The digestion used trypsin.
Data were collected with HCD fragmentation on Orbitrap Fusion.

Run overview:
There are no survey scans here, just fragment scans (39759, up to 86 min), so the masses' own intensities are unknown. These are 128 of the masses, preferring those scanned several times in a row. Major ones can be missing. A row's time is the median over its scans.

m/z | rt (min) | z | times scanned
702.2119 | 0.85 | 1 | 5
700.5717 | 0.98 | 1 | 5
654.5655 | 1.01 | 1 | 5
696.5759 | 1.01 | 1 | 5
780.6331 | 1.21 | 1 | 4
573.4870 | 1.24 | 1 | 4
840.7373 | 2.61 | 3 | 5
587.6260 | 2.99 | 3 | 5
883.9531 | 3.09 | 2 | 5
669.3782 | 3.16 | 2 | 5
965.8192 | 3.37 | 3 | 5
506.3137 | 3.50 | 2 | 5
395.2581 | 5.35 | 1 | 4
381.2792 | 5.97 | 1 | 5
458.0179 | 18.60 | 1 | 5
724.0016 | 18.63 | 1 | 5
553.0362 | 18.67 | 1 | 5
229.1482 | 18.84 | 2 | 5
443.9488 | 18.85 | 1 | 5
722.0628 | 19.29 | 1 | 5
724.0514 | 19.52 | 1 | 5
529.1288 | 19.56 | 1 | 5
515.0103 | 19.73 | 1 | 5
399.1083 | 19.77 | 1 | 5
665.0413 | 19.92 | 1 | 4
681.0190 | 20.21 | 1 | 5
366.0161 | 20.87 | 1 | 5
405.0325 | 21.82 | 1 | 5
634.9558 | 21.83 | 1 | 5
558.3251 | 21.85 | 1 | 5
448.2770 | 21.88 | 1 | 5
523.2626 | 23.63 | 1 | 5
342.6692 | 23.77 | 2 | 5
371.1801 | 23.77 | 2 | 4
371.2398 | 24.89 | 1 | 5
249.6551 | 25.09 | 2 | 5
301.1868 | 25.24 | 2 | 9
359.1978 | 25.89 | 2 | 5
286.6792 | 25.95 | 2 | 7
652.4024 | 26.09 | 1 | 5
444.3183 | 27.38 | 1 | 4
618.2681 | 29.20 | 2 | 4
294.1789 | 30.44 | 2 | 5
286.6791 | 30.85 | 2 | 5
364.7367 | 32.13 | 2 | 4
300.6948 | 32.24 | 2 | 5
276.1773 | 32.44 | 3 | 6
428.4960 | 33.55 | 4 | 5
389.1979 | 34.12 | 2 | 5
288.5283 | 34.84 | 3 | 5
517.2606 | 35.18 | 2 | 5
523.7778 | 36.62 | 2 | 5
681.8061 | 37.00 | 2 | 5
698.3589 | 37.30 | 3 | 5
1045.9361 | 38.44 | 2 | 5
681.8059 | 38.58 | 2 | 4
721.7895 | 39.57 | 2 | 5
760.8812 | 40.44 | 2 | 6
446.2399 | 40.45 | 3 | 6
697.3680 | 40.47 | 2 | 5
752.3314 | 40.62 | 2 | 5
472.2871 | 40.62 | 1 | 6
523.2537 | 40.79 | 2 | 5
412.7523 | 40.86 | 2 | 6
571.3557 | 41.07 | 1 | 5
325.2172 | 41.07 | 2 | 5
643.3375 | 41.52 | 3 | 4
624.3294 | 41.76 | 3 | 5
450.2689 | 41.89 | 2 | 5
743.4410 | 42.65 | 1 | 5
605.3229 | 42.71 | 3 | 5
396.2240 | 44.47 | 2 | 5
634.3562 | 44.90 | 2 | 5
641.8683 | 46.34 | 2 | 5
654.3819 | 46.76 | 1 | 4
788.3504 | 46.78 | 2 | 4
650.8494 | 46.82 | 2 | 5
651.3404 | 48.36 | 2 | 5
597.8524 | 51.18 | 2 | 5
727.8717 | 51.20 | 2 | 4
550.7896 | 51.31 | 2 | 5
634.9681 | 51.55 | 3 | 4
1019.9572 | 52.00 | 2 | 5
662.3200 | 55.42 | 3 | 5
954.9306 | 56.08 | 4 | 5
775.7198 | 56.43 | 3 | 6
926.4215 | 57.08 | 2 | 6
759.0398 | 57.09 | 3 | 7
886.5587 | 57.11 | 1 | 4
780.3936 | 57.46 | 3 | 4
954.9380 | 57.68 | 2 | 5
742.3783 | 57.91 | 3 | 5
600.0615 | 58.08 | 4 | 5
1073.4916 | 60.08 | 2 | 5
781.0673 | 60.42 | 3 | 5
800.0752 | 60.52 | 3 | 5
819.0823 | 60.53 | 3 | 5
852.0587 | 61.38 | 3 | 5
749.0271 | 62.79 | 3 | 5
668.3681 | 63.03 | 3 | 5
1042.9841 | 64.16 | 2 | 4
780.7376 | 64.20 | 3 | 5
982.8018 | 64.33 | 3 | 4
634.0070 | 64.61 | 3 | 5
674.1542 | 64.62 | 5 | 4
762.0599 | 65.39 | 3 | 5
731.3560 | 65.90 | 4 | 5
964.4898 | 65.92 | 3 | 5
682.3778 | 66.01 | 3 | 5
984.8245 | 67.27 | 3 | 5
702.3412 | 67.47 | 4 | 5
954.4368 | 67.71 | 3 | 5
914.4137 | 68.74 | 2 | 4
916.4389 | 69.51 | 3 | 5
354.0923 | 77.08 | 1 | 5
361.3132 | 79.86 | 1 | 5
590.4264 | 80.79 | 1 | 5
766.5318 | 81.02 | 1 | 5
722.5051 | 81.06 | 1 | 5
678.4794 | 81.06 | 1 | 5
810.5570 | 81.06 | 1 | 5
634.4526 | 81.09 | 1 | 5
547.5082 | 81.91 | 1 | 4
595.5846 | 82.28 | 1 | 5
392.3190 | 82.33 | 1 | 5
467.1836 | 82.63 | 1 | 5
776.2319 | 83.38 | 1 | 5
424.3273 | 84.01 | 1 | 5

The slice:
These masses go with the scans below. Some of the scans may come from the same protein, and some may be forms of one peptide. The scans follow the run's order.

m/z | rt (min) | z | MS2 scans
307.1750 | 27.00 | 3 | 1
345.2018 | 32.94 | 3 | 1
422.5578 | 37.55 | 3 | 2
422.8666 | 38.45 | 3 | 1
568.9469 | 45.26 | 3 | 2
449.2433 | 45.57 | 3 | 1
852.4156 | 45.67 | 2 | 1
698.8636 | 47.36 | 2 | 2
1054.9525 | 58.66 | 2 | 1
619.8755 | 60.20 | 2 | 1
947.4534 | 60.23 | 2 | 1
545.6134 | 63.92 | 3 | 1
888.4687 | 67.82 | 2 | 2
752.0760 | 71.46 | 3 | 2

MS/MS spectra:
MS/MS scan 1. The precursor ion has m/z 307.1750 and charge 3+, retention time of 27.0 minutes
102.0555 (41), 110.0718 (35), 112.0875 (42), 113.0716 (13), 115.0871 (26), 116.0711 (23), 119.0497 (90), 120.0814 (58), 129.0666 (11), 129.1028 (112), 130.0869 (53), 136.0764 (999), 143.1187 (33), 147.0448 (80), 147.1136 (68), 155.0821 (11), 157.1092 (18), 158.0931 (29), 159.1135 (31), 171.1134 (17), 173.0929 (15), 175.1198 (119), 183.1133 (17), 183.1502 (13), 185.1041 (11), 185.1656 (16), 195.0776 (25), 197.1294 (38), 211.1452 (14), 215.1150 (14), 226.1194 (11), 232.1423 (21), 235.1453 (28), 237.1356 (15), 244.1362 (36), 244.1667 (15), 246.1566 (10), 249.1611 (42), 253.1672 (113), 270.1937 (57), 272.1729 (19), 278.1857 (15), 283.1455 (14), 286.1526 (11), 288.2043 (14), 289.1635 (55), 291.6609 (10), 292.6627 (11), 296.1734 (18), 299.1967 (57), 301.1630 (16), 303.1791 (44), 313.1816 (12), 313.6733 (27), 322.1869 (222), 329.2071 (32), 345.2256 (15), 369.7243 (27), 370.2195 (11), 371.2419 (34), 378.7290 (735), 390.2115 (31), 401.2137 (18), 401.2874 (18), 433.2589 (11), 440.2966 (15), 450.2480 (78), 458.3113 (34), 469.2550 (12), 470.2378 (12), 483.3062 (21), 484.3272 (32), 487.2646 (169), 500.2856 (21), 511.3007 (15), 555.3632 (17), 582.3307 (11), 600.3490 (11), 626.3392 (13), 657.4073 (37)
Interpreted peaks:
| m/z | ion |
|---|---|
| 175.1198 | y1 +R |
| 232.1423 | y2 +G |
| 289.1635 | y3 +G |
| 390.2115 | y4 +T |
| 487.2646 | y5 +P |
| 244.1362 | y5++ |
| 322.1869 | y6++ +R |
| 378.7290 | y7++ +L |
| 433.2589 | b3 +YLR |
| 157.1092 | y1-H2O |
| 158.0931 | y1-NH3 |
| 215.1150 | y2-NH3 |
| 469.2550 | y5-H2O |
| 470.2378 | y5-NH3 |
| 626.3392 | y6-NH3 |
| 313.1816 | y6-H2O++ |
| 313.6733 | y6-NH3++ |
| 369.7243 | y7-H2O++ |
| 370.2195 | y7-NH3++ |
| 249.1611 | a2 |
| 270.1937 | int LR |
| 112.0875 | immonium R-NH3 |
| 136.0764 | immonium Y |
Call: YLRPTGGR
Probability: 0.99

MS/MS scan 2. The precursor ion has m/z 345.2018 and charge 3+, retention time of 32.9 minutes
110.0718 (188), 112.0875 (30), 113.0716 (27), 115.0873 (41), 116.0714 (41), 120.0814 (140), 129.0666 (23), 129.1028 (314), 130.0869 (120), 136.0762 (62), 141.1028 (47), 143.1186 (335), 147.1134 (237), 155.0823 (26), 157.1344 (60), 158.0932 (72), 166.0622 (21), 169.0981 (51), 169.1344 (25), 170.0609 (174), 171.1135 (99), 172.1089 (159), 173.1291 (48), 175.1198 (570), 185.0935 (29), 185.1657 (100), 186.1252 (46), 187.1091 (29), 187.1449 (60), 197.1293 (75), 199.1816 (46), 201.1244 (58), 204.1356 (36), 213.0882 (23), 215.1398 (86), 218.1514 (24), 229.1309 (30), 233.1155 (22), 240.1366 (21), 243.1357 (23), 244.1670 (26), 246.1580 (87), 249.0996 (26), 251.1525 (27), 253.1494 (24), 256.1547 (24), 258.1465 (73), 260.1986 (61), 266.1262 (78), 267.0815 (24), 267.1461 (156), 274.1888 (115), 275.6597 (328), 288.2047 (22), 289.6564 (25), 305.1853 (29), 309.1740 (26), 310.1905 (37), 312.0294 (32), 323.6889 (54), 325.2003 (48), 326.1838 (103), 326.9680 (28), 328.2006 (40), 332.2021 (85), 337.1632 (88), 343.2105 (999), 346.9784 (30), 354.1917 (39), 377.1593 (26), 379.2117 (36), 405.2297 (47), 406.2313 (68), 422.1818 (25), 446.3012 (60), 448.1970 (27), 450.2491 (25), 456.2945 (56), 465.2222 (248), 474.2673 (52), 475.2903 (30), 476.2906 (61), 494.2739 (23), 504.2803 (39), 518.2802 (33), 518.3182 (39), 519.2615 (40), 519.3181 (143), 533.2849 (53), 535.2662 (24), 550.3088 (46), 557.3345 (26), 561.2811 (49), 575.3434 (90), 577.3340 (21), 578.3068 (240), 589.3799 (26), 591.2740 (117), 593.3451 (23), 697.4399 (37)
Interpreted peaks:
| m/z | ion |
|---|---|
| 175.1198 | y1 +R |
| 246.1580 | y2 +A |
| 343.2105 | y3 +P |
| 172.1089 | y3++ |
| 456.2945 | y4 +L |
| 697.4399 | y6 +QL |
| 337.1632 | b3 +AQH |
| 465.2222 | b4 +Q |
| 233.1155 | b4++ |
| 578.3068 | b5 +L |
| 289.6564 | b5++ |
| 158.0932 | y1-NH3 |
| 229.1309 | y2-NH3 |
| 325.2003 | y3-H2O |
| 326.1838 | y3-NH3 |
| 448.1970 | b4-NH3 |
| 561.2811 | b5-NH3 |
| 550.3088 | a5 |
| 379.2117 | int HQL |
| 110.0718 | immonium H |
| 112.0875 | immonium R-NH3 |
Call: AQHQLLPAR
Probability: 0.99

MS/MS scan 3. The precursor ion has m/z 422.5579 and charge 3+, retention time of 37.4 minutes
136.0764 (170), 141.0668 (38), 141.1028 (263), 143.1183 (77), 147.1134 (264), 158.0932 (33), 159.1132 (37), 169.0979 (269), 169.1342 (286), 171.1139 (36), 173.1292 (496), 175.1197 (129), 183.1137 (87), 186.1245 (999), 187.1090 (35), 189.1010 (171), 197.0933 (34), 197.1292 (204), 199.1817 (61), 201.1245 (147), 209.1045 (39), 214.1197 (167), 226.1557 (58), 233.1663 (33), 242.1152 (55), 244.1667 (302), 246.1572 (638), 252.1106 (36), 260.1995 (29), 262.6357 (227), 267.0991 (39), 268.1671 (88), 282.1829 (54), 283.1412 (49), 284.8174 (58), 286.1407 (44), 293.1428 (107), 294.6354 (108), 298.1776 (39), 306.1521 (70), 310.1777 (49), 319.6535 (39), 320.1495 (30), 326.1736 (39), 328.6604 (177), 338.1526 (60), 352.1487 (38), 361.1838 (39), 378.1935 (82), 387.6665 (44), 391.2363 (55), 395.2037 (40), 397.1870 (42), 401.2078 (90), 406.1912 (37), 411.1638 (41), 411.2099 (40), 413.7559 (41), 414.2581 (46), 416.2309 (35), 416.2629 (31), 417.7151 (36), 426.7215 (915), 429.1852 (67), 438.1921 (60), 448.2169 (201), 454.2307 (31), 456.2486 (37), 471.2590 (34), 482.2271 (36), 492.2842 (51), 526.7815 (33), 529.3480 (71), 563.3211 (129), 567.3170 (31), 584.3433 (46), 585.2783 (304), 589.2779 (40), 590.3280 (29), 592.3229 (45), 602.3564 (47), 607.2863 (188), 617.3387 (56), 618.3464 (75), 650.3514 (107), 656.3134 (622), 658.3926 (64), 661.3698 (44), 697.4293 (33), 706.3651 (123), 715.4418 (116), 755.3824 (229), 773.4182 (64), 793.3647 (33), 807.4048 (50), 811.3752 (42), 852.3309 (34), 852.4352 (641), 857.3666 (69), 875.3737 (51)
Interpreted peaks:
| m/z | ion |
|---|---|
| 175.1197 | y1 +R |
| 246.1572 | y2 +A |
| 361.1838 | y3 +D |
| 448.2169 | y4 +S |
| 585.2783 | y5 +H |
| 293.1428 | y5++ |
| 656.3134 | y6 +A |
| 328.6604 | y6++ |
| 755.3824 | y7 +V |
| 378.1935 | y7++ |
| 852.4352 | y8 +P |
| 426.7215 | y8++ |
| 526.7815 | y10++ +SL |
| 214.1197 | b2 +NV |
| 158.0932 | y1-NH3 |
| 319.6535 | y6-H2O++ |
| 320.1495 | y6-NH3++ |
| 417.7151 | y8-H2O++ |
| 197.0933 | b2-NH3 |
| 283.1412 | b3-H2O |
| 186.1245 | a2 |
| 143.1183 | int VA-CO |
| 159.1132 | int VS-CO |
| 169.0979 | int VS-H2O |
| 169.1342 | int PV-CO |
| 171.1139 | int VA |
| 173.1292 | int SL-CO |
| 183.1137 | int SL-H2O |
| 187.1090 | int VS |
| 197.1292 | int PV |
| 201.1245 | int SL |
| 209.1045 | int AH |
| 268.1671 | int PVA |
| 298.1776 | int SLP |
| 395.2037 | int VAHS |
| 411.1638 | int AHSD |
| 607.2863 | int PVAHSD |
Call: NVSLPVAHSDAR
Probability: 0.99
Further peaks fit a co-eluting peptide: KLNDLIK (2+), giving y1 147.1134, y2 260.1995, b4 471.2590, b5 584.3433, y5 602.3564, b6 697.4293, y6 715.4418

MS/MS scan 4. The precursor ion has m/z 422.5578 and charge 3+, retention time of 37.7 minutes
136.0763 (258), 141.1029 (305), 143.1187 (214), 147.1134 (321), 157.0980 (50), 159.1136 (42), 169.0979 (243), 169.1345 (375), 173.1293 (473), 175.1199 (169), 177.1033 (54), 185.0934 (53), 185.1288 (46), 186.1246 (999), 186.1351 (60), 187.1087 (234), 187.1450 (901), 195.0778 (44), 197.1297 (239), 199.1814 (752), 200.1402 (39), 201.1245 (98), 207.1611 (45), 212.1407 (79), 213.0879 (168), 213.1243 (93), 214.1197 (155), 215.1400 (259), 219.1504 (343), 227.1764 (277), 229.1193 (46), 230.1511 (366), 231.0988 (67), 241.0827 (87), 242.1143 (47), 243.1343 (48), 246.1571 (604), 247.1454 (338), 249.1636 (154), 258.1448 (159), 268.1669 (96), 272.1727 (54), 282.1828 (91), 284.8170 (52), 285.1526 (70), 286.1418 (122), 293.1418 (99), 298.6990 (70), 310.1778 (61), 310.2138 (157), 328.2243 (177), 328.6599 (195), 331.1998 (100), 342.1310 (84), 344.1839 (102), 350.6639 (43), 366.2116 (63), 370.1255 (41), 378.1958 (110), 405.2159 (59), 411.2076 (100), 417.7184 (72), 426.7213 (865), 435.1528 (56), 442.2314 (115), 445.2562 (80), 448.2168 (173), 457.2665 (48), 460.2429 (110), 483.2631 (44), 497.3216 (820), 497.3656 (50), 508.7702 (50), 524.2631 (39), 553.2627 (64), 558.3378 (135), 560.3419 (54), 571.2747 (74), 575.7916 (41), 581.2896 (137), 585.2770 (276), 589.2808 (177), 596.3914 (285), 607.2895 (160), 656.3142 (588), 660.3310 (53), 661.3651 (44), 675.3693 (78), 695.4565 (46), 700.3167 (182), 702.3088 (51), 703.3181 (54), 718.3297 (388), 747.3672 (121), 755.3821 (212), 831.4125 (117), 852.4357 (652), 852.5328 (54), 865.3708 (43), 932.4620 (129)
Same precursor as scan 3 and at about the same time. Recurring here: scan 3's y5, y5++, y6, y6++, y7, y7++, y8 and y8++.
Interpreted peaks:
| m/z | ion |
|---|---|
| 175.1199 | y1 +R |
| 246.1571 | y2 +A |
| 448.2168 | y4 +SD |
| 585.2770 | y5 +H |
| 293.1418 | y5++ |
| 656.3142 | y6 +A |
| 328.6599 | y6++ |
| 755.3821 | y7 +V |
| 378.1958 | y7++ |
| 852.4357 | y8 +P |
| 426.7213 | y8++ |
| 483.2631 | y9++ +L |
| 214.1197 | b2 +NV |
| 417.7184 | y8-H2O++ |
| 186.1246 | a2 |
| 268.1669 | int PVA |
| 310.2138 | int LPV |
| 607.2895 | int PVAHSD |
Call: NVSLPVAHSDAR
Probability: 0.99

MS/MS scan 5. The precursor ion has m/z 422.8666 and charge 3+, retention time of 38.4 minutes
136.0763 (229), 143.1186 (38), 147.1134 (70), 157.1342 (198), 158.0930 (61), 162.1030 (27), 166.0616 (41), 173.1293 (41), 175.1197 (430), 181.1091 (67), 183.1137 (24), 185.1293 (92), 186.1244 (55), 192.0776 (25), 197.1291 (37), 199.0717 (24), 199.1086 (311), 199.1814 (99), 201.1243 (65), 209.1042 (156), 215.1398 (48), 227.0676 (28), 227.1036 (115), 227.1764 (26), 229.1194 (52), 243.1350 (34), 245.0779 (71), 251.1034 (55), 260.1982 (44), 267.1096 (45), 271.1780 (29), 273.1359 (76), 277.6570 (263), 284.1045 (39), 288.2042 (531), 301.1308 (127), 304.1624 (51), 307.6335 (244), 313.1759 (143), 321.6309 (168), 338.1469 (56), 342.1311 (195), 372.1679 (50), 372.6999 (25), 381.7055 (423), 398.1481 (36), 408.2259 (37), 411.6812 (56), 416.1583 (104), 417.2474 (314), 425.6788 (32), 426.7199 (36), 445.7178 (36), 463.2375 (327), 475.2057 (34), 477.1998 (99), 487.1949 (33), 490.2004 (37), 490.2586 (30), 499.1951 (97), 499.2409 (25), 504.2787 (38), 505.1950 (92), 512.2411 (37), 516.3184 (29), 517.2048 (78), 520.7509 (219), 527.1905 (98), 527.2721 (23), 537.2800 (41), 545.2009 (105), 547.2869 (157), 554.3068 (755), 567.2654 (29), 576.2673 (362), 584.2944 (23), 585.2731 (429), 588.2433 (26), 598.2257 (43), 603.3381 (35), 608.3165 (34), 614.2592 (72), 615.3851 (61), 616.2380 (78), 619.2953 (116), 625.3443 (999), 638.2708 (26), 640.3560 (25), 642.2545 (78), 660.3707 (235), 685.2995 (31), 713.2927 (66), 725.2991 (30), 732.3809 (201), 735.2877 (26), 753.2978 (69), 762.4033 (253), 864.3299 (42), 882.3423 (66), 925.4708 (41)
Interpreted peaks:
| m/z | ion |
|---|---|
| 175.1197 | y1 +R |
| 288.2042 | y2 +I |
| 417.2474 | y3 +E |
| 554.3068 | y4 +H |
| 277.6570 | y4++ |
| 625.3443 | y5 +A |
| 313.1759 | y5++ |
| 762.4033 | y6 +H |
| 381.7055 | y6++ |
| 925.4708 | y7 +Y |
| 463.2375 | y7++ |
| 520.7509 | y8++ +D |
| 585.2731 | y9++ +E |
| 227.1036 | b2 +PE |
| 342.1311 | b3 +D |
| 505.1950 | b4 +Y |
| 642.2545 | b5 +H |
| 321.6309 | b5++ |
| 713.2927 | b6 +A |
| 425.6788 | b7++ +H |
| 490.2004 | b8++ +E |
| 158.0930 | y1-NH3 |
| 271.1780 | y2-NH3 |
| 537.2800 | y4-NH3 |
| 608.3165 | y5-NH3 |
| 372.6999 | y6-H2O++ |
| 512.2411 | y8-NH3++ |
| 576.2673 | y9-H2O++ |
| 199.1086 | a2 |
| 477.1998 | a4 |
| 614.2592 | a5 |
| 685.2995 | a6 |
| 181.1091 | int HA-CO |
| 209.1042 | int HA |
| 215.1398 | int EI-CO |
| 227.0676 | int ED-H2O |
| 243.1350 | int EI |
| 245.0779 | int ED |
| 267.1096 | int HE |
| 273.1359 | int YH-CO |
| 301.1308 | int YH |
| 338.1469 | int AHE |
| 372.1679 | int YHA |
| 416.1583 | int DYH |
| 475.2057 | int HAHE |
| 487.1949 | int DYHA |
| 545.2009 | int EDYH |
| 136.0763 | immonium Y |
Call: PEDYHAHEIR
Probability: 0.99

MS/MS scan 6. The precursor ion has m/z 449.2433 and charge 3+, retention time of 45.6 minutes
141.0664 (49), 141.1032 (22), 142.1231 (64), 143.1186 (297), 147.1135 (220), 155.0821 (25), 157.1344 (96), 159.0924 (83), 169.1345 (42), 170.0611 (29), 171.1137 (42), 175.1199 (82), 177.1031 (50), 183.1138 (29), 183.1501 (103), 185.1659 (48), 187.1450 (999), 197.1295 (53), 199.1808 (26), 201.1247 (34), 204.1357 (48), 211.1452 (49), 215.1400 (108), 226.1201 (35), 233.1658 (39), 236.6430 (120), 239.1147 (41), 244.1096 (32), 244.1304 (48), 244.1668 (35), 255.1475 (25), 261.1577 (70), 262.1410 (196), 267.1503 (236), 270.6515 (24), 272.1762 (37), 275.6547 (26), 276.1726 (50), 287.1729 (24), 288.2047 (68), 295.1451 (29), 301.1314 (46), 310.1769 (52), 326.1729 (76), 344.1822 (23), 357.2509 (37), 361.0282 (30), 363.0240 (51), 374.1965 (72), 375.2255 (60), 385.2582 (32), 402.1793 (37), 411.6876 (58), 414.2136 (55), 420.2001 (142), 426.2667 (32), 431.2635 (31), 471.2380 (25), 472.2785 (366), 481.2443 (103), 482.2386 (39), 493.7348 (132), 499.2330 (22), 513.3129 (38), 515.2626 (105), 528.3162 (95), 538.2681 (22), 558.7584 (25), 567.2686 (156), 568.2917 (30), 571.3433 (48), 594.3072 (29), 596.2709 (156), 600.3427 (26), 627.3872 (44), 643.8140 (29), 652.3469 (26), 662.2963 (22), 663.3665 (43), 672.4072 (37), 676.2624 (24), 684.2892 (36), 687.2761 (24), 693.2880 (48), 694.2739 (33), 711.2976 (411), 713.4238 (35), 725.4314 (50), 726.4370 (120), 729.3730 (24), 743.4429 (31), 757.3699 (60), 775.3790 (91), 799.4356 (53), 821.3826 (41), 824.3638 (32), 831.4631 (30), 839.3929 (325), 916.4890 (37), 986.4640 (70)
Interpreted peaks:
| m/z | ion |
|---|---|
| 147.1135 | y1 +K |
| 262.1410 | y2 +D |
| 375.2255 | y3 +I |
| 472.2785 | y4 +P |
| 236.6430 | y4++ |
| 571.3433 | y5 +V |
| 831.4631 | y7 +PY |
| 414.2136 | b3 +IYH |
| 515.2626 | b4 +T |
| 775.3790 | b6 +PY |
| 244.1304 | y2-H2O |
| 594.3072 | b5-H2O |
| 757.3699 | b6-H2O |
Call: IYHTPYVPIDK
Probability: 0.99

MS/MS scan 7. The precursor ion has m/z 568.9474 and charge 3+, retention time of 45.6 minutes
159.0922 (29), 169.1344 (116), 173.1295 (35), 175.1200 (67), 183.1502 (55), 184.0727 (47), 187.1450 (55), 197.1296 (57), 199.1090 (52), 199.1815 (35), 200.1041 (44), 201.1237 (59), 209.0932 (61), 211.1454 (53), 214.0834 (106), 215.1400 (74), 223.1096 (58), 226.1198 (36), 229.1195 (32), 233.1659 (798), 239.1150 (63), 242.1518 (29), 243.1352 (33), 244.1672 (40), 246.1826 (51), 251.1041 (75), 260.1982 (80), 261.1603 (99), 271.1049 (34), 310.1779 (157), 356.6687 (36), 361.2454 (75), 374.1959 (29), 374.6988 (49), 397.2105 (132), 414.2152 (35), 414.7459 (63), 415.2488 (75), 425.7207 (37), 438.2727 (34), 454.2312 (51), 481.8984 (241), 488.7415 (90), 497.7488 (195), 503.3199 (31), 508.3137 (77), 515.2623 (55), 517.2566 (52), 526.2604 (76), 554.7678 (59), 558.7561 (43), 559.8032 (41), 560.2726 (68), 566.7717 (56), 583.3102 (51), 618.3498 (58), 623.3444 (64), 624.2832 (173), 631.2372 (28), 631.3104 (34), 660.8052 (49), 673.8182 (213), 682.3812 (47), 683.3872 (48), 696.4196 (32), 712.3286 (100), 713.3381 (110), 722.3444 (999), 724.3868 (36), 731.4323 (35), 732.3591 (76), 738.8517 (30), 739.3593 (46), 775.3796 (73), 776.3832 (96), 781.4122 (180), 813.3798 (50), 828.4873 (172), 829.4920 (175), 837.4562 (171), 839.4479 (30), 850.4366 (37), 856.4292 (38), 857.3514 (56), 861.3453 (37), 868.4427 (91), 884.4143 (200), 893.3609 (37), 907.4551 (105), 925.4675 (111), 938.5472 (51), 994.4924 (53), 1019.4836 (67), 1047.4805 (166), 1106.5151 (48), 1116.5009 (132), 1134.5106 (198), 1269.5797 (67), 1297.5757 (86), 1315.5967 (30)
Interpreted peaks:
| m/z | ion |
|---|---|
| 310.1779 | y2 +YK |
| 397.2105 | y3 +S |
| 199.1090 | y3++ |
| 560.2726 | y4 +Y |
| 631.3104 | y5 +A |
| 732.3591 | y6 +T |
| 566.7717 | y9++ +RED |
| 624.2832 | y10++ +D |
| 673.8182 | y11++ +V |
| 722.3444 | y12++ +P |
| 481.8984 | y12+++ |
| 261.1603 | b2 +FI |
| 713.3381 | y12-H2O++ |
| 839.4479 | b7-H2O |
| 233.1659 | a2 |
| 712.3286 | int PVDRED |
Call: FIPVDREDTAYSYK picked at isotope +1
Probability: 0.99

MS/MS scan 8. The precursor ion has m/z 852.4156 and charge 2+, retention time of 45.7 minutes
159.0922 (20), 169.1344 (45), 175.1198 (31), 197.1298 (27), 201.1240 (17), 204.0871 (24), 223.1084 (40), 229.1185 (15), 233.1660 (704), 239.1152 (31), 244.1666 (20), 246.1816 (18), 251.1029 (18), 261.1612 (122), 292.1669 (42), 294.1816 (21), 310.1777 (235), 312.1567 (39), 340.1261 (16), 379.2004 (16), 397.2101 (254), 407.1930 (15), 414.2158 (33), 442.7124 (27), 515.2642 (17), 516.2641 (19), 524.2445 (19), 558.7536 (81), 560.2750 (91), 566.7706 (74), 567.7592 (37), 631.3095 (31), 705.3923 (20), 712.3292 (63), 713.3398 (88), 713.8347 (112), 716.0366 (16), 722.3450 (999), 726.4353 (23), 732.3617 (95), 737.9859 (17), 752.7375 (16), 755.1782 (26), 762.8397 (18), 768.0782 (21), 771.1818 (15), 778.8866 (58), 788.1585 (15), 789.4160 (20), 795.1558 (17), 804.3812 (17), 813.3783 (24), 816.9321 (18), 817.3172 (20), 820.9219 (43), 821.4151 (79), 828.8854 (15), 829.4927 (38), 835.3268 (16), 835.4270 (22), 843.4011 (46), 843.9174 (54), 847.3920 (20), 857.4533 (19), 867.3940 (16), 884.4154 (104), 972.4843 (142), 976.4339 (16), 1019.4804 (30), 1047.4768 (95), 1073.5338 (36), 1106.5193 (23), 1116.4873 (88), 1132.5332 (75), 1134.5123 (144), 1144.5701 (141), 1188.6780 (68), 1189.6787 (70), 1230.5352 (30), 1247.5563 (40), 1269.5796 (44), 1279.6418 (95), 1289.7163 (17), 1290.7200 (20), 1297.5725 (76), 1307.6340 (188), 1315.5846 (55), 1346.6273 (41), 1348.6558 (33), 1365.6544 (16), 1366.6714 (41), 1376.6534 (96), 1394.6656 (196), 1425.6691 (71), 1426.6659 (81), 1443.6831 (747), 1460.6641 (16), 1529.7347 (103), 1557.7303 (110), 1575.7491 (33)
Interpreted peaks:
| m/z | ion |
|---|---|
| 310.1777 | y2 +YK |
| 397.2101 | y3 +S |
| 560.2750 | y4 +Y |
| 631.3095 | y5 +A |
| 732.3617 | y6 +T |
| 847.3920 | y7 +D |
| 976.4339 | y8 +E |
| 1132.5332 | y9 +R |
| 566.7706 | y9++ |
| 1247.5563 | y10 +D |
| 1346.6273 | y11 +V |
| 1443.6831 | y12 +P |
| 722.3450 | y12++ |
| 778.8866 | y13++ +I |
| 261.1612 | b2 +FI |
| 857.4533 | b7 |
| 972.4843 | b8 +D |
| 1073.5338 | b9 +T |
| 1144.5701 | b10 +A |
| 1307.6340 | b11 +Y |
| 1394.6656 | b12 +S |
| 1557.7303 | b13 +Y |
| 292.1669 | y2-H2O |
| 379.2004 | y3-H2O |
| 1230.5352 | y10-NH3 |
| 1425.6691 | y12-H2O |
| 1426.6659 | y12-NH3 |
| 713.3398 | y12-H2O++ |
| 713.8347 | y12-NH3++ |
| 1376.6534 | b12-H2O |
| 233.1660 | a2 |
| 1279.6418 | a11 |
| 1366.6714 | a12 |
| 1529.7347 | a13 |
| 169.1344 | int PV-CO |
| 197.1298 | int PV |
| 223.1084 | int YS-CO |
| 251.1029 | int YS |
| 312.1567 | int PVD |
| 712.3292 | int PVDRED |
Call: FIPVDREDTAYSYK
Probability: 0.99

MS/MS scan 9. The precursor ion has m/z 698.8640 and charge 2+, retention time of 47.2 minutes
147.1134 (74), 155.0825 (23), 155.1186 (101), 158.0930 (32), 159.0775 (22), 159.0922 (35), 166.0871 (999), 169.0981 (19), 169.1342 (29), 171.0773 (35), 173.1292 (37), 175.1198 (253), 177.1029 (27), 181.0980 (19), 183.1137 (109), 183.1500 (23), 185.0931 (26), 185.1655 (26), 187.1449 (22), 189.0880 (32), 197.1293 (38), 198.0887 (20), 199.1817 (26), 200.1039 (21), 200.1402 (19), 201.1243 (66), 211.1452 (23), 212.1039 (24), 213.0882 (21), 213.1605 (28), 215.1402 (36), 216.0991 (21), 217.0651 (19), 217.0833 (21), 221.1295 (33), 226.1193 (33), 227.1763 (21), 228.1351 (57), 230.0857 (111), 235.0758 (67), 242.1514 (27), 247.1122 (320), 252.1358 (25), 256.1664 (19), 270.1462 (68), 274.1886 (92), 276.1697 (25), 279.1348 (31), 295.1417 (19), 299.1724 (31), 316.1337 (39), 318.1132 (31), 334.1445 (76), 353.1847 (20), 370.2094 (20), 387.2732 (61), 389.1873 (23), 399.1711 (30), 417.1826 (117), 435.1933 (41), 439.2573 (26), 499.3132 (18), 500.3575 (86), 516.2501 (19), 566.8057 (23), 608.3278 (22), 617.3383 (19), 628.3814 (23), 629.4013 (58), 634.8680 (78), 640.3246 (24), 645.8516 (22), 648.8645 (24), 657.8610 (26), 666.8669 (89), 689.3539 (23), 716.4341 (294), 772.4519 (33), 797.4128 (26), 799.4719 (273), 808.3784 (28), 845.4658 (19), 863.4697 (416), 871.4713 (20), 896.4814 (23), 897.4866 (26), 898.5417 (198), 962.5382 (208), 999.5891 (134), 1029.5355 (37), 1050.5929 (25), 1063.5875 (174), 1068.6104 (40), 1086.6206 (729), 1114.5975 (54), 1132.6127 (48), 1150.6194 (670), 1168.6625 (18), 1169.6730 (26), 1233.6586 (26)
Interpreted peaks:
| m/z | ion |
|---|---|
| 175.1198 | y1 +R |
| 274.1886 | y2 +V |
| 387.2732 | y3 +I |
| 500.3575 | y4 +L |
| 629.4013 | y5 +E |
| 716.4341 | y6 +S |
| 863.4697 | y7 +M(+15.99) |
| 962.5382 | y8 +V |
| 1063.5875 | y9 +T |
| 1150.6194 | y10 +S |
| 247.1122 | b2 +VM(+15.99) |
| 334.1445 | b3 +S |
| 435.1933 | b4 +T |
| 158.0930 | y1-NH3 |
| 799.4719 | y7-CH4SO |
| 845.4658 | y7-H2O |
| 898.5417 | y8-CH4SO |
| 999.5891 | y9-CH4SO |
| 1086.6206 | y10-CH4SO |
| 1132.6127 | y10-H2O |
| 566.8057 | y10-H2O++ |
| 1233.6586 | y11-CH4SO |
| 640.3246 | y11-H2O++ |
| 183.1137 | b2-CH4SO |
| 270.1462 | b3-CH4SO |
| 316.1337 | b3-H2O |
| 417.1826 | b4-H2O |
| 516.2501 | b5-H2O |
| 666.8669 | prec-CH4SO++ |
Call: VM(+15.99)STVM(+15.99)SELIVR
Probability: 0.99

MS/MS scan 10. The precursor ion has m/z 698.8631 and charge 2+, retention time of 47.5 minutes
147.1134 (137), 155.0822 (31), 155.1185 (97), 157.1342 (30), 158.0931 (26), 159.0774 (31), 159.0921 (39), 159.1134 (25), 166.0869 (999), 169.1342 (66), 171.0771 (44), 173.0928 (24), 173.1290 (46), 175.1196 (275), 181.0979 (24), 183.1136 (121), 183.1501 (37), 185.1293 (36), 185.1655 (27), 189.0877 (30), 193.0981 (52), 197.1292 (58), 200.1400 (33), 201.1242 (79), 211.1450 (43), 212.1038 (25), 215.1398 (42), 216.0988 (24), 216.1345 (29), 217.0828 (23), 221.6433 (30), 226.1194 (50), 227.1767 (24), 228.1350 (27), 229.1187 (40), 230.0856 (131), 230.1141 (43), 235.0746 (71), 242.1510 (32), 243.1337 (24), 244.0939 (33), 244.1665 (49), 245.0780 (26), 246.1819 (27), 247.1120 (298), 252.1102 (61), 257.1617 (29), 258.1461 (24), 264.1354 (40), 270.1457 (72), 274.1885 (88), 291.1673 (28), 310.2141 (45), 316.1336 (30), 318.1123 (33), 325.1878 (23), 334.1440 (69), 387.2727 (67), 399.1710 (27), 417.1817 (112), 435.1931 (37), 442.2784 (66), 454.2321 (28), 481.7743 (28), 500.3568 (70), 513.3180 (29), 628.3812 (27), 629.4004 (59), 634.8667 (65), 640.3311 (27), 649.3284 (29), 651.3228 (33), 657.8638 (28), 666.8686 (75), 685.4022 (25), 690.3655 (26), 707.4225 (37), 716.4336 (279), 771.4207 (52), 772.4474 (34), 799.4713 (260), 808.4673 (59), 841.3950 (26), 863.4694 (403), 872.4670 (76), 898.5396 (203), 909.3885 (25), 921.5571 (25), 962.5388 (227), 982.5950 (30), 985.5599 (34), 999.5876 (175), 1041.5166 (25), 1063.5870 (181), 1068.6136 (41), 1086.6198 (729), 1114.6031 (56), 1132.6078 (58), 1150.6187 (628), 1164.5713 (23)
Same precursor as scan 9 and at about the same time. Recurring here: that scan's y3, y4, y5, y6, y7, y8, y9 and y10.
Interpreted peaks:
| m/z | ion |
|---|---|
| 175.1196 | y1 +R |
| 274.1885 | y2 +V |
| 387.2727 | y3 +I |
| 500.3568 | y4 +L |
| 629.4004 | y5 +E |
| 716.4336 | y6 +S |
| 863.4694 | y7 +M(+15.99) |
| 962.5388 | y8 +V |
| 481.7743 | y8++ |
| 1063.5870 | y9 +T |
| 1150.6187 | y10 +S |
| 649.3284 | y11++ +M(+15.99) |
| 247.1120 | b2 +VM(+15.99) |
| 334.1440 | b3 +S |
| 435.1931 | b4 +T |
| 158.0931 | y1-NH3 |
| 257.1617 | y2-NH3 |
| 799.4713 | y7-CH4SO |
| 898.5396 | y8-CH4SO |
| 999.5876 | y9-CH4SO |
| 1086.6198 | y10-CH4SO |
| 1132.6078 | y10-H2O |
| 640.3311 | y11-H2O++ |
| 183.1136 | b2-CH4SO |
| 270.1457 | b3-CH4SO |
| 316.1336 | b3-H2O |
| 417.1817 | b4-H2O |
| 666.8686 | prec-CH4SO++ |
Call: VM(+15.99)STVM(+15.99)SELIVR
Probability: 0.99

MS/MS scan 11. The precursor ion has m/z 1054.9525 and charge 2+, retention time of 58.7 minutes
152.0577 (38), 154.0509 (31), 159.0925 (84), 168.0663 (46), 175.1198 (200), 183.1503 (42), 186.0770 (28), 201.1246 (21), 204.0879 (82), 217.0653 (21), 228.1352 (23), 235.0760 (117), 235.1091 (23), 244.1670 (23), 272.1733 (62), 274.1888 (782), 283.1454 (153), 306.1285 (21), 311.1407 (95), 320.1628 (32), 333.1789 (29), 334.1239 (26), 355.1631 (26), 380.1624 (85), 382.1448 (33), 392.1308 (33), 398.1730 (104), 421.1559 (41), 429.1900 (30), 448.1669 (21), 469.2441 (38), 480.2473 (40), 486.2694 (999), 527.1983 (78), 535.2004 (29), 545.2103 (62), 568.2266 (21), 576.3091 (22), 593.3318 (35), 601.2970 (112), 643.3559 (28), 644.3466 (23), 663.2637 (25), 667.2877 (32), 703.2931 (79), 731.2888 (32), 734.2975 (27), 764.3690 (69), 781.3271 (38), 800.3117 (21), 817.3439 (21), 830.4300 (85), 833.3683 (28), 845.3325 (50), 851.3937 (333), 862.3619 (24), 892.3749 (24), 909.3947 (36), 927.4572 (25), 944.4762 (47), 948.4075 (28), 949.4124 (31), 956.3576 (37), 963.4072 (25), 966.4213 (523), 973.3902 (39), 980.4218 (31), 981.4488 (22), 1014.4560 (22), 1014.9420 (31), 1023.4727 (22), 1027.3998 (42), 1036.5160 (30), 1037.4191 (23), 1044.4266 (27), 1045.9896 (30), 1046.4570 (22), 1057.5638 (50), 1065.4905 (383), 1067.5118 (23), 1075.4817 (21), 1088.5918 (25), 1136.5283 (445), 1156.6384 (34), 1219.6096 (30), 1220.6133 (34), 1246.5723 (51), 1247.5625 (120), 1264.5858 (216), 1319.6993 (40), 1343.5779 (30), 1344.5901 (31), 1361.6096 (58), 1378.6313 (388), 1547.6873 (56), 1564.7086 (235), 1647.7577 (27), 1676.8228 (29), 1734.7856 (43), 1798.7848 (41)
Interpreted peaks:
| m/z | ion |
|---|---|
| 175.1198 | y1 +R |
| 274.1888 | y2 +V |
| 486.2694 | y4 +PD |
| 601.2970 | y5 +D |
| 851.3937 | y7 +SY |
| 966.4213 | y8 +D |
| 1065.4905 | y9 +V |
| 1136.5283 | y10 +A |
| 1264.5858 | y11 +Q |
| 1378.6313 | y12 +N |
| 1564.7086 | y13 +W |
| 1798.7848 | y15 +SM(+15.99) |
| 311.1407 | b2 +YF |
| 398.1730 | b3 +S |
| 545.2103 | b4 +M(+15.99) |
| 731.2888 | b5 +W |
| 845.3325 | b6 +N |
| 973.3902 | b7 +Q |
| 1044.4266 | b8 +A |
| 469.2441 | y4-NH3 |
| 948.4075 | y8-H2O |
| 1246.5723 | y11-H2O |
| 1247.5625 | y11-NH3 |
| 1361.6096 | y12-NH3 |
| 1547.6873 | y13-NH3 |
| 1647.7577 | y14-CH4SO |
| 1734.7856 | y15-CH4SO |
| 380.1624 | b3-H2O |
| 527.1983 | b4-H2O |
| 667.2877 | b5-CH4SO |
| 909.3947 | b7-CH4SO |
| 956.3576 | b7-NH3 |
| 1027.3998 | b8-NH3 |
| 283.1454 | a2 |
| 703.2931 | a5 |
| 217.0653 | int SM(+15.99)-H2O |
| 235.0760 | int SM(+15.99) |
| 235.1091 | int FS |
| 306.1285 | int M(+15.99)W-CO |
| 334.1239 | int M(+15.99)W |
| 382.1448 | int FSM(+15.99) |
| 421.1559 | int SM(+15.99)W |
| 429.1900 | int WNQ |
| 448.1669 | int M(+15.99)WN |
| 535.2004 | int SM(+15.99)WN |
| 568.2266 | int FSM(+15.99)W |
| 159.0925 | immonium W |
| 949.4124 | y8-H2O 13C |
Call: YFSM(+15.99)WNQAVDSYDPDVR
Probability: 0.99

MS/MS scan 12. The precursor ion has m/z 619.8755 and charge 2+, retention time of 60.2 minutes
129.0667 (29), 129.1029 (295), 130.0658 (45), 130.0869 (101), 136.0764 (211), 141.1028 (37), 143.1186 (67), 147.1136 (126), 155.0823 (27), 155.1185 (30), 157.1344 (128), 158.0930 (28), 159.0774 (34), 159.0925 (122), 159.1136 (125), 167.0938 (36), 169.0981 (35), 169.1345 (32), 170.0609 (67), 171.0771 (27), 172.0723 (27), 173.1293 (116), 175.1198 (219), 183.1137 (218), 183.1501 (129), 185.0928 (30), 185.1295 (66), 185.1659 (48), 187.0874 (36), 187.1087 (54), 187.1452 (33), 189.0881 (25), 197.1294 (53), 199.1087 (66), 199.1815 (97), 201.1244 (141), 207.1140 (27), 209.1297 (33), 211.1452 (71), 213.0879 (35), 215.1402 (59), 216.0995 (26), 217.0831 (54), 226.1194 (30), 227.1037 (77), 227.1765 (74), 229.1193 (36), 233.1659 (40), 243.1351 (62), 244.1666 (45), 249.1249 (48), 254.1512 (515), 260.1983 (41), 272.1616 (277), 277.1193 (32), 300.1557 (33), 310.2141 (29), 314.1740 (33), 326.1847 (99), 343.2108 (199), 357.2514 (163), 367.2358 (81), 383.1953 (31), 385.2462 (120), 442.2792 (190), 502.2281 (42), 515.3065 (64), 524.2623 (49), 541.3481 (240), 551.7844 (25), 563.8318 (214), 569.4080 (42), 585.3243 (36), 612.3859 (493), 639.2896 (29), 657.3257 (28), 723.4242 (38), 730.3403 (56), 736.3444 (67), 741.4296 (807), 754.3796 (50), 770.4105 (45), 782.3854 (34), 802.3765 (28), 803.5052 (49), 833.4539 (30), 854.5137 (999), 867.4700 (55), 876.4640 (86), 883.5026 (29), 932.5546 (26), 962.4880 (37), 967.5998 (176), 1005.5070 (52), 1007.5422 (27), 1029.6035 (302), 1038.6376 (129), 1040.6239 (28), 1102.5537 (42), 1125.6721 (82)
Interpreted peaks:
| m/z | ion |
|---|---|
| 175.1198 | y1 +R |
| 343.2108 | y3 +PA |
| 442.2792 | y4 +V |
| 541.3481 | y5 +V |
| 612.3859 | y6 +A |
| 741.4296 | y7 +E |
| 854.5137 | y8 +L |
| 967.5998 | y9 +I |
| 1038.6376 | y10 +A |
| 1125.6721 | y11 +S |
| 201.1244 | b2 +LS |
| 272.1616 | b3 +A |
| 385.2462 | b4 +I |
| 158.0930 | y1-NH3 |
| 326.1847 | y3-NH3 |
| 723.4242 | y7-H2O |
| 183.1137 | b2-H2O |
| 254.1512 | b3-H2O |
| 367.2358 | b4-H2O |
| 173.1293 | a2 |
| 244.1666 | a3 |
| 357.2514 | a4 |
| 141.1028 | int PA-CO |
| 157.1344 | int AI-CO |
| 159.0774 | int SA |
| 169.0981 | int PA |
| 169.1345 | int VP-CO |
| 185.1295 | int AI |
| 197.1294 | int VP |
| 199.1815 | int IL-CO |
| 215.1402 | int LE-CO |
| 227.1765 | int IL |
| 243.1351 | int LE |
| 300.1557 | int EAV |
| 314.1740 | int LEA |
Call: LSAILEAVVPAR
Probability: 0.99
Further peaks fit a co-eluting peptide: LPPEFSPVIIK (2+), giving y1 147.1136, b2 211.1452, y2 260.1983, y5 569.4080, y7 803.5052, b8 867.4700, y8 932.5546, y9 1029.6035

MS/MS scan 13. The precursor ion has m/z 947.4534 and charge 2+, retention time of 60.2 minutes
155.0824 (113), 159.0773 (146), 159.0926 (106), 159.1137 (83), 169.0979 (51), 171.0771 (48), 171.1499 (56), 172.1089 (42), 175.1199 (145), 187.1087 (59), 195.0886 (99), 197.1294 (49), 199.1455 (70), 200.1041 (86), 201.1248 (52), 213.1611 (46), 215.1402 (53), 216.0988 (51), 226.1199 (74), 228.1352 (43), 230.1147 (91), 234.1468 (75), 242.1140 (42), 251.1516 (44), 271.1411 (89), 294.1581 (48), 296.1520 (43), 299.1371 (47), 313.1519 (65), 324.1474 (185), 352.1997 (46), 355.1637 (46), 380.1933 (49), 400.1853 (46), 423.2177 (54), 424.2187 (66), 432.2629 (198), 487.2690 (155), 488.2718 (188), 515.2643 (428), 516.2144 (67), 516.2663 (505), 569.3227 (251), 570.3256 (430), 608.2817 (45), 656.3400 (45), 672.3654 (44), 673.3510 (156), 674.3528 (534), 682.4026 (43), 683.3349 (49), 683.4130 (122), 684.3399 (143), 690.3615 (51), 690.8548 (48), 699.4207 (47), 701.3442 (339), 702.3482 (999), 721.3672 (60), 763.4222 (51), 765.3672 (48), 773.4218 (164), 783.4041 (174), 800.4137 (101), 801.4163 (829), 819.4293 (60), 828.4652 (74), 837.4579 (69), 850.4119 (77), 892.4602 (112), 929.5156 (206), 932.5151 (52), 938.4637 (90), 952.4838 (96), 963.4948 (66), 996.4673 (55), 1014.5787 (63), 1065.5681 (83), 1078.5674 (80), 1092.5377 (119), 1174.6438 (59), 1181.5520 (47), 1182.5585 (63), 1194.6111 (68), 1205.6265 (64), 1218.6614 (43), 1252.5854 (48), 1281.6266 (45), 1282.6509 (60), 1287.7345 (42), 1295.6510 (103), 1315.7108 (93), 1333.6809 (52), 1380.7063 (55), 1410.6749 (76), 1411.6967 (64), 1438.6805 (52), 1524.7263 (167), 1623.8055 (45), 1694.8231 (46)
Interpreted peaks:
| m/z | ion |
|---|---|
| 175.1199 | y1 +R |
| 837.4579 | y7 |
| 952.4838 | y8 +D |
| 1065.5681 | y9 +I |
| 1194.6111 | y10 +E |
| 1295.6510 | y11 +T |
| 1410.6749 | y12 +D |
| 1524.7263 | y13 +N |
| 1623.8055 | y14 +V |
| 1694.8231 | y15 +A |
| 200.1041 | b2 +QA |
| 271.1411 | b3 +A |
| 819.4293 | y7-H2O |
| 352.1997 | b4-H2O |
| 172.1089 | a2 |
| 938.4637 | prec-H2O++ |
Call: QAAVNDTEIDSVELSFR
Probability: 0.90

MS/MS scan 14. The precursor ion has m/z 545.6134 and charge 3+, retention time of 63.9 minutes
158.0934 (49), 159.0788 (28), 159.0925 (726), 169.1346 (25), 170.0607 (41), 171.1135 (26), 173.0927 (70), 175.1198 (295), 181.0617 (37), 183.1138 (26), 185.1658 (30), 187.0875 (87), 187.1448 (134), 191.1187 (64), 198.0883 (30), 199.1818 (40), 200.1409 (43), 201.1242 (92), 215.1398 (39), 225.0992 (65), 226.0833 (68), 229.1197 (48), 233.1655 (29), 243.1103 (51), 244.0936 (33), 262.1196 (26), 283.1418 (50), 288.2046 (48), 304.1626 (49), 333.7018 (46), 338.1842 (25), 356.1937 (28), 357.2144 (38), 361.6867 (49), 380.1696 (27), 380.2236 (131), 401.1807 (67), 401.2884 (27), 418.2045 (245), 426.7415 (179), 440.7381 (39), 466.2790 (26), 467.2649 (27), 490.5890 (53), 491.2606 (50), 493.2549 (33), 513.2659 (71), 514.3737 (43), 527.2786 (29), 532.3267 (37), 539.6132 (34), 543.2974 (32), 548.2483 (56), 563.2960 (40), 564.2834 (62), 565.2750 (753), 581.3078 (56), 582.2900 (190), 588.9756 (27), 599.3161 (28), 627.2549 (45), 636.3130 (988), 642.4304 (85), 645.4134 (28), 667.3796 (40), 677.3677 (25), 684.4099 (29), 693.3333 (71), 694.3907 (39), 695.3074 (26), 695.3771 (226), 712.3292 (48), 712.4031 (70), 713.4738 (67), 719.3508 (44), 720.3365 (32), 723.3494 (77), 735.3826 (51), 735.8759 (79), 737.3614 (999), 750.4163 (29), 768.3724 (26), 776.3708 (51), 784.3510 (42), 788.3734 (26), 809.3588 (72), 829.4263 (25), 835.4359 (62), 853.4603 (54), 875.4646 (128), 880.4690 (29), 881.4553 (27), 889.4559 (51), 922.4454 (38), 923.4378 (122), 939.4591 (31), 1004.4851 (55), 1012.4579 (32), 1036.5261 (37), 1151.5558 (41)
Interpreted peaks:
| m/z | ion |
|---|---|
| 175.1198 | y1 +R |
| 304.1626 | y2 +E |
| 418.2045 | y3 +N |
| 565.2750 | y4 +F |
| 283.1418 | y4++ |
| 636.3130 | y5 +A |
| 737.3614 | y6 +T |
| 923.4378 | y7 +W |
| 1036.5261 | y8 +L |
| 1151.5558 | y9 +D |
| 243.1103 | b2 +QN |
| 356.1937 | b3 +L |
| 599.3161 | b5 +KD |
| 712.4031 | b6 +L |
| 158.0934 | y1-NH3 |
| 401.1807 | y3-NH3 |
| 548.2483 | y4-NH3 |
| 719.3508 | y6-H2O |
| 720.3365 | y6-NH3 |
| 225.0992 | b2-H2O |
| 226.0833 | b2-NH3 |
| 338.1842 | b3-H2O |
| 466.2790 | b4-H2O |
| 467.2649 | b4-NH3 |
| 581.3078 | b5-H2O |
| 582.2900 | b5-NH3 |
| 694.3907 | b6-H2O |
| 695.3771 | b6-NH3 |
| 880.4690 | b7-H2O |
| 881.4553 | b7-NH3 |
| 440.7381 | b7-H2O++ |
| 491.2606 | b8-H2O++ |
| 527.2786 | b9-NH3++ |
| 684.4099 | a6 |
| 539.6132 | prec-H2O+++ |
| 173.0927 | int TA |
| 201.1242 | int DL-CO |
| 229.1197 | int DL |
| 244.0936 | int NE |
| 262.1196 | int FN |
| 357.2144 | int LKD |
| 543.2974 | int KDLW |
| 159.0925 | immonium W |
Call: QNLKDLWTAFNER
Probability: 0.99

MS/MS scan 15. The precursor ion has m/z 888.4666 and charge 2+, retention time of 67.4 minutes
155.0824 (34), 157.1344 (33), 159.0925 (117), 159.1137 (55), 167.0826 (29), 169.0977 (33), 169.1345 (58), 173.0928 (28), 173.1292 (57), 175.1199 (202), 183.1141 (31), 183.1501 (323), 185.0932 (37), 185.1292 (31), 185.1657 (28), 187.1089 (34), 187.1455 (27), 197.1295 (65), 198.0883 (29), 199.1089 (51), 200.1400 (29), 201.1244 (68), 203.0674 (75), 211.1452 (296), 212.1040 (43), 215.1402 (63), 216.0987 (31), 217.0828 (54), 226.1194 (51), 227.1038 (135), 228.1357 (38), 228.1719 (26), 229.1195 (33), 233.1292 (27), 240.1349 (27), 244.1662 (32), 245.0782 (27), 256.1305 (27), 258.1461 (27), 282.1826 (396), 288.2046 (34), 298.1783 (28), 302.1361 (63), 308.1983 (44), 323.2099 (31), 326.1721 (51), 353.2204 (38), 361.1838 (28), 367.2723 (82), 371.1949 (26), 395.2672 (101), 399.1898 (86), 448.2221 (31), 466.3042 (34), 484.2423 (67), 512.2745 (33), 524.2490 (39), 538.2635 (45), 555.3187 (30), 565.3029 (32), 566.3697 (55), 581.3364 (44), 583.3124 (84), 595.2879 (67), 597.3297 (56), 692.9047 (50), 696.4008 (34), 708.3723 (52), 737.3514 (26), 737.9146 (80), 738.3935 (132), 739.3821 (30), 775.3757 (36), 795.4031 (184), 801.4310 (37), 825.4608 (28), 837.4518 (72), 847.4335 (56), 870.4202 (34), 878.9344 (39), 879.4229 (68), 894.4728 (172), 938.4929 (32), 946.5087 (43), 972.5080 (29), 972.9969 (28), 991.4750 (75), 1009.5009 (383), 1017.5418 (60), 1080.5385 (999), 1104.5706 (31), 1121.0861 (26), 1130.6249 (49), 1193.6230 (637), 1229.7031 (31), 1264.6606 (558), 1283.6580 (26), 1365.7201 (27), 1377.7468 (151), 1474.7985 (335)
Interpreted peaks:
| m/z | ion |
|---|---|
| 175.1199 | y1 +R |
| 361.1838 | y2 +E(+57.02) |
| 524.2490 | y3 +Y |
| 595.2879 | y4 +A |
| 708.3723 | y5 +L |
| 795.4031 | y6 +S |
| 894.4728 | y7 +V |
| 1009.5009 | y8 +D |
| 1080.5385 | y9 +A |
| 1193.6230 | y10 +I |
| 1264.6606 | y11 +A |
| 1377.7468 | y12 +L |
| 1474.7985 | y13 +P |
| 203.0674 | b2 +SD |
| 302.1361 | b3 +V |
| 399.1898 | b4 +P |
| 512.2745 | b5 +L |
| 583.3124 | b6 +A |
| 696.4008 | b7 +I |
| 565.3029 | b6-H2O |
| 371.1949 | a4 |
| 555.3187 | a6 |
| 157.1344 | int LA-CO |
| 159.1137 | int VS-CO |
| 169.0977 | int VS-H2O |
| 169.1345 | int VP-CO |
| 173.1292 | int SL-CO |
| 183.1141 | int SL-H2O |
| 183.1501 | int PL-CO |
| 185.1292 | int LA |
| 187.1089 | int VS |
| 197.1295 | int VP |
| 201.1244 | int SL |
| 211.1452 | int PL |
| 282.1826 | int PLA |
| 395.2672 | int PLAI |
| 466.3042 | int PLAIA |
| 581.3364 | int PLAIAD |
Call: SDVPLAIADVSLAYE(+57.02)R
Probability: 0.90

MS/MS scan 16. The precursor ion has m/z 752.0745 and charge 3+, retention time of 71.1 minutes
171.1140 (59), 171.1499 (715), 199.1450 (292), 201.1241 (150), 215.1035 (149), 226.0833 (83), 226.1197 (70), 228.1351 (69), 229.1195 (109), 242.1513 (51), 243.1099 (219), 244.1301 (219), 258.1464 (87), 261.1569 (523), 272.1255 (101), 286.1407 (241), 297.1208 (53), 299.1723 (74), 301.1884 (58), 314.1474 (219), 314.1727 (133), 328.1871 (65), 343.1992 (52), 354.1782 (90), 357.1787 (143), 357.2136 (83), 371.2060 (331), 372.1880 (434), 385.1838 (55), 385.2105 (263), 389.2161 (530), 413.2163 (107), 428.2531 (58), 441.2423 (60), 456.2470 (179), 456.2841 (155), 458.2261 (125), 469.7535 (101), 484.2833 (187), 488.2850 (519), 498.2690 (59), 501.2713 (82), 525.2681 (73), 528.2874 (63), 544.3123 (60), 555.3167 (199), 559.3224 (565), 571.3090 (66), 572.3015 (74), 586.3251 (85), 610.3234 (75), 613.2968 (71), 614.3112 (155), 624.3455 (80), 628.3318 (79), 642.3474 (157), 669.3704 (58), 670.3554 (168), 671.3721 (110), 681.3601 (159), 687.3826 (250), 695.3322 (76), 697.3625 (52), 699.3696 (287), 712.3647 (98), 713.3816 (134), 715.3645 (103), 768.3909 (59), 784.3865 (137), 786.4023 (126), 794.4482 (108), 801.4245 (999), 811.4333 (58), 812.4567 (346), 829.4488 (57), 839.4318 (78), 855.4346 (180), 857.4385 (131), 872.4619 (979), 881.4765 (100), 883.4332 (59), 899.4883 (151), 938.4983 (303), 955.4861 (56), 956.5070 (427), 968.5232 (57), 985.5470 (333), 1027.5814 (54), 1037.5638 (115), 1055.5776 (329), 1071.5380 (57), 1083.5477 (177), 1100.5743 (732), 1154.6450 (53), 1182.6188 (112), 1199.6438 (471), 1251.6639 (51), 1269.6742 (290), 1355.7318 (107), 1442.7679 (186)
Interpreted peaks:
| m/z | ion |
|---|---|
| 261.1569 | y2 +NK |
| 389.2161 | y3 +Q |
| 488.2850 | y4 +V |
| 559.3224 | y5 +A |
| 687.3826 | y6 +Q |
| 801.4245 | y7 +N |
| 872.4619 | y8 +A |
| 985.5470 | y9 +L |
| 1100.5743 | y10 +D |
| 1199.6438 | y11 +V |
| 1355.7318 | y13 +GV |
| 1442.7679 | y14 +S |
| 199.1450 | b2 +VV |
| 314.1727 | b3 +D |
| 484.2833 | b5 +GL |
| 555.3167 | b6 +A |
| 642.3474 | b7 +S |
| 699.3696 | b8 +G |
| 812.4567 | b9 +I |
| 899.4883 | b10 +S |
| 956.5070 | b11 +G |
| 1055.5776 | b12 +V |
| 1154.6450 | b13 +V |
| 1269.6742 | b14 +D |
| 244.1301 | y2-NH3 |
| 371.2060 | y3-H2O |
| 372.1880 | y3-NH3 |
| 670.3554 | y6-NH3 |
| 855.4346 | y8-NH3 |
| 968.5232 | y9-NH3 |
| 1083.5477 | y10-NH3 |
| 1182.6188 | y11-NH3 |
| 669.3704 | y13-H2O++ |
| 681.3601 | b8-H2O |
| 794.4482 | b9-H2O |
| 881.4765 | b10-H2O |
| 938.4983 | b11-H2O |
| 1037.5638 | b12-H2O |
| 1251.6639 | b14-H2O |
| 171.1499 | a2 |
| 456.2841 | a5 |
| 671.3721 | a8 |
| 1027.5814 | a12 |
| 171.1140 | int GL |
| 201.1241 | int IS |
| 215.1035 | int VD |
| 228.1351 | int VQ |
| 229.1195 | int DL |
| 242.1513 | int GLA |
| 243.1099 | int NQ |
| 258.1464 | int SGI |
| 272.1255 | int VDG |
| 286.1407 | int DGL |
| 299.1723 | int LAN |
| 314.1474 | int ANQ |
| 328.1871 | int VDL |
| 343.1992 | int SGVV |
| 357.1787 | int DGLA |
| 357.2136 | int ISGV |
| 385.1838 | int ANQA |
| 385.2105 | int VDGL |
| 413.2163 | int NQAV |
Call: VVDGLASGISGVVDLANQAVQNK
Probability: 0.99

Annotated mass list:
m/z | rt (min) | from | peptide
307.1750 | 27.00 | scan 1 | YLRPTGGR
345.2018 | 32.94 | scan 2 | AQHQLLPAR
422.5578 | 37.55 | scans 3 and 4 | NVSLPVAHSDAR
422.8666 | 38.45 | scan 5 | PEDYHAHEIR
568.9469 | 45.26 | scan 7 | FIPVDREDTAYSYK picked at isotope +1
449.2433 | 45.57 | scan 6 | IYHTPYVPIDK
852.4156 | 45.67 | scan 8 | FIPVDREDTAYSYK
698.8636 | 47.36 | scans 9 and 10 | VM(+15.99)STVM(+15.99)SELIVR
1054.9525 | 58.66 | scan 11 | YFSM(+15.99)WNQAVDSYDPDVR
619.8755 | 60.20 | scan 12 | LSAILEAVVPAR
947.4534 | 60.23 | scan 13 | QAAVNDTEIDSVELSFR
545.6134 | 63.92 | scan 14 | QNLKDLWTAFNER
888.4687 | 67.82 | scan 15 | SDVPLAIADVSLAYE(+57.02)R
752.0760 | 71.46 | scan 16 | VVDGLASGISGVVDLANQAVQNK